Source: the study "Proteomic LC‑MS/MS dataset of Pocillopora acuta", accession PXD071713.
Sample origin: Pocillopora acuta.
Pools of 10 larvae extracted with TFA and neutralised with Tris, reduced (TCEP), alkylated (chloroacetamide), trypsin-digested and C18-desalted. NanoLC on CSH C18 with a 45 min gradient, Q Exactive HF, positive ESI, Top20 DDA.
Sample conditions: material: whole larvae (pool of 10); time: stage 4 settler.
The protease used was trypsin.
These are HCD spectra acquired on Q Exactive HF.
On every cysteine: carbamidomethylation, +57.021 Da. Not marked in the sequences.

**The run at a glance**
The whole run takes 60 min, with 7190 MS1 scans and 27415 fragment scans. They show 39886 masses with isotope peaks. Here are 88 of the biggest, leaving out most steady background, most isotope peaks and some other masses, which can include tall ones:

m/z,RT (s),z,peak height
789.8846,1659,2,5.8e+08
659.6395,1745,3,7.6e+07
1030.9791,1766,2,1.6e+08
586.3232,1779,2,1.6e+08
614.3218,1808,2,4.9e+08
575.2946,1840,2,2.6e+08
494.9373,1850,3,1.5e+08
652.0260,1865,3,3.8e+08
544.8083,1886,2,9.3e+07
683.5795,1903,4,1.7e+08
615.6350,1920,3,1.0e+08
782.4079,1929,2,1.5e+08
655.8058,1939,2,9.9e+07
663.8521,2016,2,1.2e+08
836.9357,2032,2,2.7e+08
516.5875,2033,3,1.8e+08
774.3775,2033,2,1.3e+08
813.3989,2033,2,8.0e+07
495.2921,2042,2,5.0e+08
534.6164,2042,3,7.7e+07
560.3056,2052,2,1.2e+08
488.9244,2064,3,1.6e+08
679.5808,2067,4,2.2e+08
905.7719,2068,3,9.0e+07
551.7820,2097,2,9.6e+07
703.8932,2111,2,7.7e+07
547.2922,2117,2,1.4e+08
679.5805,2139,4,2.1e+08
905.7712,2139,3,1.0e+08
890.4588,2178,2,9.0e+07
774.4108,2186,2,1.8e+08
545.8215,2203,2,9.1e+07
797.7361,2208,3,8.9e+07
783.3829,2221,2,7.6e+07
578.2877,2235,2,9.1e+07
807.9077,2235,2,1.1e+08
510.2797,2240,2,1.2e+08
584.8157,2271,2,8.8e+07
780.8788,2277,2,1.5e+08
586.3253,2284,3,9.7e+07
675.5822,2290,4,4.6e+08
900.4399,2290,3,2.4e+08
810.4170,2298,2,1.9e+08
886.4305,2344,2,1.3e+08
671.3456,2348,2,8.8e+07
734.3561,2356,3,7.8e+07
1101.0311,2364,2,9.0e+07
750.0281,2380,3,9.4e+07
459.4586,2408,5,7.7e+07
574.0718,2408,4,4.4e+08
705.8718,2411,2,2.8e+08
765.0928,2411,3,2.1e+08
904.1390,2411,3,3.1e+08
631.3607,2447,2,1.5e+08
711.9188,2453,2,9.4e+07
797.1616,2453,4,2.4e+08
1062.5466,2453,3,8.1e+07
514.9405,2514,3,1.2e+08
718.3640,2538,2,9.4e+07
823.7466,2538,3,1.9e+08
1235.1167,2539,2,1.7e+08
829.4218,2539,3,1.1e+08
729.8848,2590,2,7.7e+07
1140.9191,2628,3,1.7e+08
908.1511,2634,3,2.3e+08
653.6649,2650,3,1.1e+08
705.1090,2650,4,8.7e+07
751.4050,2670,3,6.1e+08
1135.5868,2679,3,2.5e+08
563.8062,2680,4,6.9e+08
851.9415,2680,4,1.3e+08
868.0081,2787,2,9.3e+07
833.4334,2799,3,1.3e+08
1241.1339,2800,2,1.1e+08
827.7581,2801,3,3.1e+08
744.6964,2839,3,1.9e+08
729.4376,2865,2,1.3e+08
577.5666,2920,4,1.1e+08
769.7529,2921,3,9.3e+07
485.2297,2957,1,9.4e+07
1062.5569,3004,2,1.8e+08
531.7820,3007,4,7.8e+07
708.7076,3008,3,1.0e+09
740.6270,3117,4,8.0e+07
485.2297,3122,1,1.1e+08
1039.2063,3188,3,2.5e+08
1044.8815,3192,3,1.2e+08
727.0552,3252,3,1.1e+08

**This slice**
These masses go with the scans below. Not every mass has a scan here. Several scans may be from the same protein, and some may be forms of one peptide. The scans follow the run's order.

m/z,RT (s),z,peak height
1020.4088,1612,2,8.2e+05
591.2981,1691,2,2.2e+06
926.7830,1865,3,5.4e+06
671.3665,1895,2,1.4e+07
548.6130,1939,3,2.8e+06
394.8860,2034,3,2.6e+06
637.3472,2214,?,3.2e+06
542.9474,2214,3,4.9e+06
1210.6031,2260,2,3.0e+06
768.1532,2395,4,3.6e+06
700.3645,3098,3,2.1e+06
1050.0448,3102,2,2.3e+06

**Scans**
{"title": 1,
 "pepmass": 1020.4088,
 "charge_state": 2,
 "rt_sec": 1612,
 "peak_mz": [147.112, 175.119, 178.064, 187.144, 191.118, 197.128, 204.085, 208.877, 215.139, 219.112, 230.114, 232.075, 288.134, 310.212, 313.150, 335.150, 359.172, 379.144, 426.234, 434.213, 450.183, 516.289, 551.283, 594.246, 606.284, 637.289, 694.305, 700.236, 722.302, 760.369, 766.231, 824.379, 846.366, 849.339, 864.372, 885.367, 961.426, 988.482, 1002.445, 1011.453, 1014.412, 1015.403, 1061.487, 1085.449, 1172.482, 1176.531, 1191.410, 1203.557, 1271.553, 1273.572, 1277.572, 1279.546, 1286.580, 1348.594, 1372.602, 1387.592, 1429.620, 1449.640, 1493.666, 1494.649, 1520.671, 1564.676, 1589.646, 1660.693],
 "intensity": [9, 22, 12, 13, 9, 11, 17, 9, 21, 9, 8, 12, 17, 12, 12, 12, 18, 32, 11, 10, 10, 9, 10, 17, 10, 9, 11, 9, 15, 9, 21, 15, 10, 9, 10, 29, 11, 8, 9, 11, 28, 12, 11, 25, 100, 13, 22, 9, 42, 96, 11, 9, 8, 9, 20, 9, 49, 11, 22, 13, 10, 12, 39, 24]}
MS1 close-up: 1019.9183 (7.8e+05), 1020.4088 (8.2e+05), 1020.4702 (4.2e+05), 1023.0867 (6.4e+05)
Assigned peaks:
175.12: y1 +R
335.15: y2 +C
434.21: y3 +V
594.25: y4 +C
722.30: y5 +Q
885.37: y6 +Y
1014.41: y7 +E
1085.45: y8 +A
1172.48: y9 +S
1271.55: y10 +V
1372.60: y11 +T
1429.62: y12 +G
1589.65: y13 +C
1660.69: y14 +A
219.11: b2 +AF
379.14: b3 +C
450.18: b4 +A
849.34: b8-H2O
191.12: a2
232.08: internal CA
Top candidate: AFCACGTVSAEYQCVCR selected as M+1 (0.99)
Source protein: Sushi, von Willebrand factor type A, EGF and pentraxin domain-containing protein 1 (pdam_00014858, A0A3M6THX7, Pocillopora damicornis)

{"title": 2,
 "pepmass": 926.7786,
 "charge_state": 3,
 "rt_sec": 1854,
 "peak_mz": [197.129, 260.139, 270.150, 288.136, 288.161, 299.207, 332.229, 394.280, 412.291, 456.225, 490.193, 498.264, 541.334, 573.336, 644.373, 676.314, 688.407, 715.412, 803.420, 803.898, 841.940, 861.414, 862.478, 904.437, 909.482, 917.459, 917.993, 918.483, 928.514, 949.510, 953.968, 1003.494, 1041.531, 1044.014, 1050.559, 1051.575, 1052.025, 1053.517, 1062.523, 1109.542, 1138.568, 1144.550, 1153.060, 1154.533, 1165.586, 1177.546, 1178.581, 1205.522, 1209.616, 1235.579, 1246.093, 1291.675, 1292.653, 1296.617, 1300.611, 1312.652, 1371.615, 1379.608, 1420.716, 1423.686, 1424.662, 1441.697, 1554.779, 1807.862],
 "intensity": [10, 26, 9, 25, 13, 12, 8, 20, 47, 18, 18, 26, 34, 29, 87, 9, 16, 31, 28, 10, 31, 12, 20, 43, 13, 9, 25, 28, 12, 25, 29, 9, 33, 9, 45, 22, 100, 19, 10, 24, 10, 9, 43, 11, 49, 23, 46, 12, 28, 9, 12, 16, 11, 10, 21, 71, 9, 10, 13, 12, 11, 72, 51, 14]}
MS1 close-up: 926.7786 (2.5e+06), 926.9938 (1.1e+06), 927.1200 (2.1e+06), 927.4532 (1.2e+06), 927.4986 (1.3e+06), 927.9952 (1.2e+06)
Assigned peaks:
573.34: y5
644.37: y6 +A
715.41: y7 +A
1041.53: y10 +DPN
1178.58: y11 +H
1291.68: y12 +L
1420.72: y13 +E
1807.86: y17
904.44: y17++
953.97: y18++ +V
1003.49: y19++ +V
1052.03: y20++ +P
1109.54: y21++ +D
1153.06: y22++ +S
1246.09: y23++ +W
1296.62: y24++ +T
909.48: y9-NH3
1144.55: y22-NH3++
456.23: b4-H2O
490.19: internal TWSD
Top candidate: SVTWSDPVVSDNAELHDPNAAPTVTR (0.99)
Source protein: Sushi, von Willebrand factor type A, EGF and pentraxin domain-containing protein 1 (pdam_00014858, A0A3M6THX7, Pocillopora damicornis)
Looks chimeric with: GLKLEFDTSFAPNTGKK (2+), giving b3 299.21, y3 332.23, b4 412.29, b5 541.33, b6 688.41, y8 862.48, y9 949.51, y10 1050.56, y11 1165.59, b11 1209.62, y12 1312.65, y13 1441.70, y14 1554.78

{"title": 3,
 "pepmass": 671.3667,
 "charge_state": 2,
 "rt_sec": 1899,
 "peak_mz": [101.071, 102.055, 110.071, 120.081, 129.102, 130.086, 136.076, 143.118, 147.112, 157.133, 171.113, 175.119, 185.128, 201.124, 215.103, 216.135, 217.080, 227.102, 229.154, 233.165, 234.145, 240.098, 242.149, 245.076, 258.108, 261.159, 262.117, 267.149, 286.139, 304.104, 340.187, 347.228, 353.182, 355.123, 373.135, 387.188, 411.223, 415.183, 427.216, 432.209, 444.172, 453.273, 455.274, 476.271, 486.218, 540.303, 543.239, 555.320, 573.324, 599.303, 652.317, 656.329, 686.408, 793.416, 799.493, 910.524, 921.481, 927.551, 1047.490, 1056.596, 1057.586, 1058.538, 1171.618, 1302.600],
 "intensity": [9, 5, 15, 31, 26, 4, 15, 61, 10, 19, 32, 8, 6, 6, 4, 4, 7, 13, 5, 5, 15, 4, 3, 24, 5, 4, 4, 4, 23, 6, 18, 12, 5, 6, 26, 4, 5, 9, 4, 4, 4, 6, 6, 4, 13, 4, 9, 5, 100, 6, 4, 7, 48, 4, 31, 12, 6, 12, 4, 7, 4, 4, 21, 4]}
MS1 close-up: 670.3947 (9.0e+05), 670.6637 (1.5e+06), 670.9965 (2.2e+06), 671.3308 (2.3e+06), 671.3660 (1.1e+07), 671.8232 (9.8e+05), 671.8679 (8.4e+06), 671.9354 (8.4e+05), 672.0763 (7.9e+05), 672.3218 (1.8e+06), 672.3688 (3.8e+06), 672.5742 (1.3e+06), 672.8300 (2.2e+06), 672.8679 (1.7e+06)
Assigned peaks:
147.11: y1 +K
234.15: y2 +S
347.23: y3 +I
476.27: y4 +E
573.32: y5 +P
686.41: y6 +L
799.49: y7 +I
927.55: y8 +Q
1056.60: y9 +E
1171.62: y10 +D
171.11: b2 +AV
286.14: b3 +D
415.18: b4 +E
543.24: b5 +Q
656.33: b6 +I
129.10: y1-H2O
130.09: y1-NH3
216.14: y2-H2O
910.52: y8-NH3
455.27: y8-H2O++
143.12: a2
387.19: a4
201.12: internal IS
215.10: internal VD
217.08: internal DE-CO
227.10: internal PE
240.10: internal EQ-H2O
242.15: internal QI
245.08: internal DE
258.11: internal EQ
340.19: internal LPE
355.12: internal DEQ-H2O
373.14: internal DEQ
427.22: internal PEIS
453.27: internal ILPE
486.22: internal DEQI
101.07: imm. Q
102.06: imm. E
Top candidate: AVDEQILPEISK (0.99)
Source protein: Large ribosomal subunit protein eL6 (pdam_00013985, A0A3M6TIJ8, Pocillopora damicornis)
Looks chimeric with: AIFNYVDEHQDLYVQR (3+), giving y1 175.12, b2 185.13, y6 793.42, y7 921.48, y8 1058.54, y10 1302.60

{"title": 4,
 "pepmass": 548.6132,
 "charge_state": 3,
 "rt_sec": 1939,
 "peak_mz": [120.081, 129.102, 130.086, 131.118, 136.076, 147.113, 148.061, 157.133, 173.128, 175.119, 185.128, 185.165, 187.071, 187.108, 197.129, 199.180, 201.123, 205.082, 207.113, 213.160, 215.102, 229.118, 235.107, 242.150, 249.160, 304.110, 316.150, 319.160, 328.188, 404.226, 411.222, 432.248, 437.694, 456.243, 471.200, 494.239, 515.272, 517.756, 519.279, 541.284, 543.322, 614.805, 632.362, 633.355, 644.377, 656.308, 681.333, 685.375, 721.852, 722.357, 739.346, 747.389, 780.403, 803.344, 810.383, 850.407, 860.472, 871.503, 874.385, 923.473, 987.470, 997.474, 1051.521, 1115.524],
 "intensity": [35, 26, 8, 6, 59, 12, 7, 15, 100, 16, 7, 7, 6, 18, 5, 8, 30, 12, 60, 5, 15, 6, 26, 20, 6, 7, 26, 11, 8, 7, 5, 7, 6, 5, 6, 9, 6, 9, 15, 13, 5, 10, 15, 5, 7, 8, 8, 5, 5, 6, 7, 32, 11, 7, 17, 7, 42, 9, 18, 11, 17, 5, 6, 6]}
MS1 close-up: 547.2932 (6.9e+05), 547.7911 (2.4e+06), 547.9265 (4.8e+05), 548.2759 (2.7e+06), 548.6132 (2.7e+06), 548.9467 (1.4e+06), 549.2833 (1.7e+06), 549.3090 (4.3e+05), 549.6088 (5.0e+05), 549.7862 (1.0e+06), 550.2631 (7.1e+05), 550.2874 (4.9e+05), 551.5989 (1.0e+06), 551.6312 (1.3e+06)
Assigned peaks:
175.12: y1 +R
404.23: y3 +TQ
541.28: y4 +H
656.31: y5 +D
803.34: y6 +M(+15.99)
874.39: y7 +A
437.69: y7++
987.47: y8 +L
494.24: y8++
1115.52: y9 +Q
614.81: y10++ +L
721.85: y12++ +DV
201.12: b2 +SI
316.15: b3 +D
739.35: y6-CH4SO
810.38: y7-CH4SO
923.47: y8-CH4SO
1051.52: y9-CH4SO
173.13: a2
328.19: internal IDV
456.24: internal DVLQ
722.36: y12++ M+1
Top candidate: SIDVLQLAM(+15.99)DHTQR selected as M+1 (0.99)
Source protein: Sushi, von Willebrand factor type A, EGF and pentraxin domain-containing protein 1 (pdam_00014858, A0A3M6THX7, Pocillopora damicornis)

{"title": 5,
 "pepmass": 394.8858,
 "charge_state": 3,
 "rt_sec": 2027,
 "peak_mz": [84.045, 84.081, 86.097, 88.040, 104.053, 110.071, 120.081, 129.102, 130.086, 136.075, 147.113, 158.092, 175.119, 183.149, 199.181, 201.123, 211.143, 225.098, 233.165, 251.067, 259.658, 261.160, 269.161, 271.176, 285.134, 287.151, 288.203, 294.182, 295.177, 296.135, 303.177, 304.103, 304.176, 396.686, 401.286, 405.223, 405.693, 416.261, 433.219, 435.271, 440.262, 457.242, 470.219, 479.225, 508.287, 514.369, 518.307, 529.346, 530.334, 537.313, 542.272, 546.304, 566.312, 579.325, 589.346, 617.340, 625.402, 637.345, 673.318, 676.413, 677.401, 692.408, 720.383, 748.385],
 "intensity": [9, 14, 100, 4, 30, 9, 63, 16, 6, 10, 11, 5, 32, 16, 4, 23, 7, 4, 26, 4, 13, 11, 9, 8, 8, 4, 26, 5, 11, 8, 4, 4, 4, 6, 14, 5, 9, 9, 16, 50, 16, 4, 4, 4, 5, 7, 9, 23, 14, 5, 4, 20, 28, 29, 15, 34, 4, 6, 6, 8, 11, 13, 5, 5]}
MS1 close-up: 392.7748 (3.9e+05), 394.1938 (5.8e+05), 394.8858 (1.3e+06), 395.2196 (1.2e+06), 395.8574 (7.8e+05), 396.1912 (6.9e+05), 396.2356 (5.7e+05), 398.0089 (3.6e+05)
Assigned peaks:
175.12: y1 +R
288.20: y2 +I
435.27: y3 +F
566.31: y4 +M
637.35: y5 +A
304.18: b2 +FR
433.22: b3 +E
546.30: b4 +L
617.34: b5 +A
748.39: b6 +M
158.09: y1-NH3
271.18: y2-NH3
287.15: b2-NH3
405.22: a3
518.31: a4
589.35: a5
720.38: a6
233.17: internal FI-CO
261.16: internal FI
84.05: imm. E-H2O
86.10: imm. L/I
104.05: imm. M
120.08: imm. F
Top candidate: FRELAMFIR (0.99)
Source protein: Sushi, von Willebrand factor type A, EGF and pentraxin domain-containing protein 1 (pdam_00014858, A0A3M6THX7, Pocillopora damicornis)

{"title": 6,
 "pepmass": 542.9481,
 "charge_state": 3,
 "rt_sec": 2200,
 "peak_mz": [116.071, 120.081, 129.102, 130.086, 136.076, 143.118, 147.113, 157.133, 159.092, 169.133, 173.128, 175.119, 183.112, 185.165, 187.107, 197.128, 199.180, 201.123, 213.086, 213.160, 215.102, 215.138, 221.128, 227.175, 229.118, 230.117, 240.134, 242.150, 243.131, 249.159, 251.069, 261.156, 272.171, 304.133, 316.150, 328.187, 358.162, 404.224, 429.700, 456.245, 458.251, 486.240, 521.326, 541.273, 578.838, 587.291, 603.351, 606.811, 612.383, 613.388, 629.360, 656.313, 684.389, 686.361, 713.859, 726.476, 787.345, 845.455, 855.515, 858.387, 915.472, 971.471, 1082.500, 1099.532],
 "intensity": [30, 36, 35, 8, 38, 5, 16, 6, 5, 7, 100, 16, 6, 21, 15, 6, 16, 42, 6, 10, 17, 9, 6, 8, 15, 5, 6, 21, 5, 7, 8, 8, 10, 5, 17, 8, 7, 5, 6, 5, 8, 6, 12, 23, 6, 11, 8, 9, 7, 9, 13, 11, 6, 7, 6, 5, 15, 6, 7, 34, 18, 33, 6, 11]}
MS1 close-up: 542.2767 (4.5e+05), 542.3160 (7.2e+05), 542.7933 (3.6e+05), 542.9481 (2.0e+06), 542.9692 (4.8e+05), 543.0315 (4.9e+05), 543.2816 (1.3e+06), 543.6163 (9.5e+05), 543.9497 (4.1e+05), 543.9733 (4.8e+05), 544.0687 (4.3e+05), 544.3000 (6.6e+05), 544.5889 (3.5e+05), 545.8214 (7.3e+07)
Assigned peaks:
175.12: y1 +R
404.22: y3 +TQ
656.31: y5 +DH
787.35: y6 +M
858.39: y7 +A
429.70: y7++
971.47: y8 +L
486.24: y8++
1099.53: y9 +Q
606.81: y10++ +L
713.86: y12++ +DV
201.12: b2 +SI
316.15: b3 +D
1082.50: y9-NH3
183.11: b2-H2O
173.13: a2
328.19: internal IDV
456.25: internal DVLQ
Top candidate: SIDVLQLAMDHTQR (0.99)
Source protein: Sushi, von Willebrand factor type A, EGF and pentraxin domain-containing protein 1 (pdam_00014858, A0A3M6THX7, Pocillopora damicornis)

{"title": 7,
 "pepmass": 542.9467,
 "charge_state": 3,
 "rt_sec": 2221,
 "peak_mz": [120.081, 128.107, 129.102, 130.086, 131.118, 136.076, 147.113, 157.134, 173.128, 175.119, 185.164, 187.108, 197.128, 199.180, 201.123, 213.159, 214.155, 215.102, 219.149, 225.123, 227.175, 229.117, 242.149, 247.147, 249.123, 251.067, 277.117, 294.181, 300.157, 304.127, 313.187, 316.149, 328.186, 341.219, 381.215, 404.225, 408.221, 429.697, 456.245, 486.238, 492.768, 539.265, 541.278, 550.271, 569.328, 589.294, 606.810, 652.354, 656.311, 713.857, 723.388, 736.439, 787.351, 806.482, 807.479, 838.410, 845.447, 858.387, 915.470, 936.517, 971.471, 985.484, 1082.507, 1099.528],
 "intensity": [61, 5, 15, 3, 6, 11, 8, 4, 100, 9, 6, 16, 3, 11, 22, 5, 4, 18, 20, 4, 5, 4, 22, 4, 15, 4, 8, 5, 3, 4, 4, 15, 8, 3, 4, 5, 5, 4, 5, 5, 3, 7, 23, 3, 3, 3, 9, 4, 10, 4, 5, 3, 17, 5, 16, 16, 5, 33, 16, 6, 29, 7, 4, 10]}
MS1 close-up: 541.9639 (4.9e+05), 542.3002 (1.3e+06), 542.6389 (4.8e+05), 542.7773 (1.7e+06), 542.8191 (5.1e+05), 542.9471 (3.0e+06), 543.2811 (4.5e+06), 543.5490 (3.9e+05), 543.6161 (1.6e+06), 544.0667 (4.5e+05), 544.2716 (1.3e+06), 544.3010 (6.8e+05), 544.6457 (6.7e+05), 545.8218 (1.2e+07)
The same precursor as scan 6 and at about the same time. The peaks in common include that scan's y6, y7, y7++, y8, y8++, y9, y10++ and y12++.
Assigned peaks:
175.12: y1 +R
404.23: y3 +TQ
541.28: y4 +H
656.31: y5 +D
787.35: y6 +M
858.39: y7 +A
429.70: y7++
971.47: y8 +L
486.24: y8++
1099.53: y9 +Q
550.27: y9++
606.81: y10++ +L
713.86: y12++ +DV
201.12: b2 +SI
316.15: b3 +D
1082.51: y9-NH3
173.13: a2
185.16: internal VL-CO
187.11: internal DV-CO
213.16: internal VL
214.16: internal LQ-CO
215.10: internal DV
229.12: internal ID
242.15: internal LQ
313.19: internal QLA
328.19: internal IDV
341.22: internal VLQ
456.25: internal DVLQ
Top candidate: SIDVLQLAMDHTQR (0.99)
Source protein: Sushi, von Willebrand factor type A, EGF and pentraxin domain-containing protein 1 (pdam_00014858, A0A3M6THX7, Pocillopora damicornis)
Looks chimeric with: VFDAIMNFK (2+), giving y1 147.11, y2 294.18, y3 408.22, y4 539.27, y6 723.39, y7 838.41, y8 985.48

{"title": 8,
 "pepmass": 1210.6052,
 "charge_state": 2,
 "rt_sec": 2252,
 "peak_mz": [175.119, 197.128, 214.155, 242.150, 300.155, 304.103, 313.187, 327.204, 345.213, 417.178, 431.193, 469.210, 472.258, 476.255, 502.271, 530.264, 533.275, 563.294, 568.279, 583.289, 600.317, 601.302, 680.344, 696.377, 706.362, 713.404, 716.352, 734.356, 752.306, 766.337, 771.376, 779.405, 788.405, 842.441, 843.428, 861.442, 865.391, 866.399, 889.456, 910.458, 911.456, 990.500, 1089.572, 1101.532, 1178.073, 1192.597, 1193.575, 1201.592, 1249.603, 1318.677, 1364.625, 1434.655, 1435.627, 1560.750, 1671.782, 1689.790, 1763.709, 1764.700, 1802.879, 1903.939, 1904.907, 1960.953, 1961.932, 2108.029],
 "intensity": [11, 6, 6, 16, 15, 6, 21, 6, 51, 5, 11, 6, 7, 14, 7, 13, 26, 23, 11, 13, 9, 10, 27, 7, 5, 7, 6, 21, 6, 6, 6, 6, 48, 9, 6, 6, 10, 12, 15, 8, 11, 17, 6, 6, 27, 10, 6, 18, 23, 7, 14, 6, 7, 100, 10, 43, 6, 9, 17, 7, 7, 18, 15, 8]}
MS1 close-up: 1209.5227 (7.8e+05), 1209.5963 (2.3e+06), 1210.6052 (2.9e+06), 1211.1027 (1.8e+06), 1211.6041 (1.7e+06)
Assigned peaks:
175.12: y1 +R
563.29: y4 +PYQ
788.41: y6 +PQ
889.46: y7 +T
990.50: y8 +T
1089.57: y9 +V
1249.60: y10 +C
1364.63: y11 +D
1560.75: y13 +PV
1689.79: y14 +E
1802.88: y15 +I
1903.94: y16 +T
1960.95: y17 +G
2108.03: y18 +F
242.15: b2 +QL
313.19: b3 +A
771.38: y6-NH3
1671.78: y14-H2O
600.32: b6-H2O
601.30: b6-NH3
713.40: b7-H2O
842.44: b8-H2O
843.43: b8-NH3
214.16: a2
1201.59: parent-H2O++
197.13: internal PV
300.16: internal TTP
Top candidate: QLAFGTIEPVDCVTTPQPYQR (0.90)
Source protein: Sushi, von Willebrand factor type A, EGF and pentraxin domain-containing protein 1 (pdam_00014858, A0A3M6THX7, Pocillopora damicornis)

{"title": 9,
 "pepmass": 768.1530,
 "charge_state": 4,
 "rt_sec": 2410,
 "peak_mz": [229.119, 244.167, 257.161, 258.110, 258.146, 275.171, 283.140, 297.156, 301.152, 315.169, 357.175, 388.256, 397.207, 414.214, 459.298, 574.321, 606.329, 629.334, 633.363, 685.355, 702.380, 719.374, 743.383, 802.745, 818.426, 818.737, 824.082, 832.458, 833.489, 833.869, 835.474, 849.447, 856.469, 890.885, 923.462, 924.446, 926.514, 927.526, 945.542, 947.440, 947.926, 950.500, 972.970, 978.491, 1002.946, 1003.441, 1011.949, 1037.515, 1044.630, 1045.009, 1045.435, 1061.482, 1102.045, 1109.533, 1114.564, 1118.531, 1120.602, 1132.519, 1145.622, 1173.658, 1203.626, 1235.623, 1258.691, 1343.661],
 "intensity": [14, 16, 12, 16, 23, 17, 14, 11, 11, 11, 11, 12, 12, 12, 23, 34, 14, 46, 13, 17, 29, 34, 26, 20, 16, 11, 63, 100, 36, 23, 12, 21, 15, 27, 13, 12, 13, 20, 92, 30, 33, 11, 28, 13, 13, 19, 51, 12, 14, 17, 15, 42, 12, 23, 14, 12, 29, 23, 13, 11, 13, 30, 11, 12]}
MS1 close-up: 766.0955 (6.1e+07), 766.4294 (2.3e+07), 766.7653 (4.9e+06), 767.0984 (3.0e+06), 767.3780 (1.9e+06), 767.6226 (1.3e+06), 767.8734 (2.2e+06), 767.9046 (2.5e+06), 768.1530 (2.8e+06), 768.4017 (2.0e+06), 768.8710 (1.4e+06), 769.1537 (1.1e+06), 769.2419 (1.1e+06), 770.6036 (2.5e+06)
Assigned peaks:
244.17: y2 +PK
606.33: y5 +FTN
743.38: y6 +H
856.47: y7 +I
1343.66: y12
923.46: y16++
1037.52: y18++ +EV
1102.05: y19++ +E
1235.62: y22++ +PGI
824.08: y22+++
1203.63: y22-CH4SO++
Top candidate: LAVNSIPGIEEVNM(+15.99)IKDDGTVIHFTNPK selected as M+2 (0.85); else LAVN(+0.98)SIPGIEEVNM(+15.99)IKDDGTVIHFTNPK selected as M+1 (0.05)
A deamidated peptide is hard to tell from a heavier isotope of the unmodified one.
Source protein: Transcription factor BTF3 (pdam_00015091, A0A3M6UMN4, Pocillopora damicornis)

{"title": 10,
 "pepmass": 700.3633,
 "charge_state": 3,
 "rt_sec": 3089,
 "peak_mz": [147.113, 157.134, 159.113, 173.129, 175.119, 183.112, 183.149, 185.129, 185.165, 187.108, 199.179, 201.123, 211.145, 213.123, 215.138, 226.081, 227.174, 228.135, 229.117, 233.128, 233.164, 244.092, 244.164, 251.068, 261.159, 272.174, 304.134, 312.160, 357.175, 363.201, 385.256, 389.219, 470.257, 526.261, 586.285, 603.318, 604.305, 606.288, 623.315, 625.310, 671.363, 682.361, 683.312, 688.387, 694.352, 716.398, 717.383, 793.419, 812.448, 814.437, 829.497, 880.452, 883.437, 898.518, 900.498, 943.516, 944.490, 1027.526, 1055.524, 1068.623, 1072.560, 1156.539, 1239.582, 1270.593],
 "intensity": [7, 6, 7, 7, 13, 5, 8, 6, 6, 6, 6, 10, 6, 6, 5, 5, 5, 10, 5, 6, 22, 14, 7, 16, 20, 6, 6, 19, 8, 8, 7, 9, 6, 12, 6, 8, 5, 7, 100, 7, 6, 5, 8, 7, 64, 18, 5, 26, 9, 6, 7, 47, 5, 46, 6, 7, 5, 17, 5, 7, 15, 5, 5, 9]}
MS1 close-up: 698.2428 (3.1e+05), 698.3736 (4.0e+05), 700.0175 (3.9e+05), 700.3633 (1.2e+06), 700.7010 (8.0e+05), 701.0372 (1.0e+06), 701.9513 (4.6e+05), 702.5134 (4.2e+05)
Assigned peaks:
175.12: y1 +R
363.20: y3 +ST
526.26: y4 +Y
623.32: y5 +P
312.16: y5++
694.35: y6 +A
793.42: y7 +V
880.45: y8 +S
1027.53: y9 +F
1270.59: y11 +NE
261.16: b2 +IF
603.32: b5 +VEN
716.40: b6 +L
829.50: b7 +L
943.52: b8 +N
1072.56: b9 +E
606.29: y5-NH3
586.29: b5-NH3
812.45: b7-NH3
1055.52: b9-NH3
233.16: a2
159.11: internal SV-CO
187.11: internal SV
199.18: internal LL-CO
201.12: internal VE-CO
226.08: internal EN-H2O
227.17: internal LL
228.14: internal NL
229.12: internal VE
244.09: internal EN
357.18: internal ENL
470.26: internal ENLL
Top candidate: IFVENLLNEFSVAPYSTR (0.99)
Source protein: Sushi, von Willebrand factor type A, EGF and pentraxin domain-containing protein 1 (pdam_00014858, A0A3M6THX7, Pocillopora damicornis)

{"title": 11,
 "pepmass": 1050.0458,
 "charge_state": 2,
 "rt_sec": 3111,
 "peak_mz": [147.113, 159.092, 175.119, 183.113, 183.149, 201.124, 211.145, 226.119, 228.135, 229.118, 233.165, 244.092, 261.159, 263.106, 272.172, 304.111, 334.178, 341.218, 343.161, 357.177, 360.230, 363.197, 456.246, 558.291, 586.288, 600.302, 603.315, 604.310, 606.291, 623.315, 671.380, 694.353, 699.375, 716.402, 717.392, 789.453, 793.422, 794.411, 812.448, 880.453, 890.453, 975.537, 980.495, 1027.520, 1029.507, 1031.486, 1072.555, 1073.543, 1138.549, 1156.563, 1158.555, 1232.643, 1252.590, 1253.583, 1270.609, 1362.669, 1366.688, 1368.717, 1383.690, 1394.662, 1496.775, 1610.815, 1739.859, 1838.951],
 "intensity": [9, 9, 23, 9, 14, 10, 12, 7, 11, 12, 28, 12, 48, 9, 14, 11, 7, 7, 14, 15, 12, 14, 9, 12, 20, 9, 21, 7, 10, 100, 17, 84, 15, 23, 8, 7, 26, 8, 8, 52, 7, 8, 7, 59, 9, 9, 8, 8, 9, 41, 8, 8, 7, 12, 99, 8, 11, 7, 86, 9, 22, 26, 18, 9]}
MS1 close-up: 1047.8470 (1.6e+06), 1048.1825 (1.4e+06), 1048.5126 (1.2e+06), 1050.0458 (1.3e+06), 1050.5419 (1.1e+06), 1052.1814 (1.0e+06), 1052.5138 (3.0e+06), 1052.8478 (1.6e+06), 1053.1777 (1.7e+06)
Same neutral mass as scan 10, in a different charge state and at about the same time. Recurring here: that scan's y1, y3, y5, y6, y7, y8, y9 and y11.
Assigned peaks:
175.12: y1 +R
363.20: y3 +ST
623.32: y5 +PY
694.35: y6 +A
793.42: y7 +V
880.45: y8 +S
1027.52: y9 +F
1156.56: y10 +E
1270.61: y11 +N
1383.69: y12 +L
1496.78: y13 +L
1610.82: y14 +N
1739.86: y15 +E
261.16: b2 +IF
360.23: b3 +V
603.32: b5 +EN
716.40: b6 +L
606.29: y5-NH3
1138.55: y10-H2O
1252.59: y11-H2O
1253.58: y11-NH3
586.29: b5-NH3
699.38: b6-NH3
812.45: b7-NH3
233.17: a2
201.12: internal VE-CO
228.14: internal NL
229.12: internal VE
244.09: internal EN
334.18: internal FSV
341.22: internal NLL
343.16: internal VEN
357.18: internal ENL
456.25: internal VENL
Top candidate: IFVENLLNEFSVAPYSTR (0.99)
Source protein: Sushi, von Willebrand factor type A, EGF and pentraxin domain-containing protein 1 (pdam_00014858, A0A3M6THX7, Pocillopora damicornis)

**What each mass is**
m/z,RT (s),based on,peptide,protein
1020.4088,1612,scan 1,AFCACGTVSAEYQCVCR selected as M+1,"Sushi, von Willebrand factor type A, EGF and pentraxin domain-containing protein 1 (A0A3M6THX7)"
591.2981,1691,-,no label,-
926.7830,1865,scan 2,SVTWSDPVVSDNAELHDPNAAPTVTR,"Sushi, von Willebrand factor type A, EGF and pentraxin domain-containing protein 1 (A0A3M6THX7)"
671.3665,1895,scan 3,AVDEQILPEISK,Large ribosomal subunit protein eL6 (A0A3M6TIJ8)
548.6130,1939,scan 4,SIDVLQLAM(+15.99)DHTQR selected as M+1,"Sushi, von Willebrand factor type A, EGF and pentraxin domain-containing protein 1 (A0A3M6THX7)"
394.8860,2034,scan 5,FRELAMFIR,"Sushi, von Willebrand factor type A, EGF and pentraxin domain-containing protein 1 (A0A3M6THX7)"
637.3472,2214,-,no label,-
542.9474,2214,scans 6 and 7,SIDVLQLAMDHTQR,"Sushi, von Willebrand factor type A, EGF and pentraxin domain-containing protein 1 (A0A3M6THX7)"
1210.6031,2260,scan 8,QLAFGTIEPVDCVTTPQPYQR,"Sushi, von Willebrand factor type A, EGF and pentraxin domain-containing protein 1 (A0A3M6THX7)"
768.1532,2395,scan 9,LAVNSIPGIEEVNM(+15.99)IKDDGTVIHFTNPK selected as M+2,Transcription factor BTF3 (A0A3M6UMN4)
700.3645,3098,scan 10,IFVENLLNEFSVAPYSTR,"Sushi, von Willebrand factor type A, EGF and pentraxin domain-containing protein 1 (A0A3M6THX7)"
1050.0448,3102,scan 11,IFVENLLNEFSVAPYSTR,"Sushi, von Willebrand factor type A, EGF and pentraxin domain-containing protein 1 (A0A3M6THX7)"

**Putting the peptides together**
- Scans 1, 2, 4, 5, 6, 7, 8, 10 and 11: 6 peptides of Sushi, von Willebrand factor type A, EGF and pentraxin domain-containing protein 1 (pdam_00014858, A0A3M6THX7, Pocillopora damicornis). These scans cover residues 65-82, 138-151, 219-227, 252-268, 462-482 and 512-537 of its 2348 residues.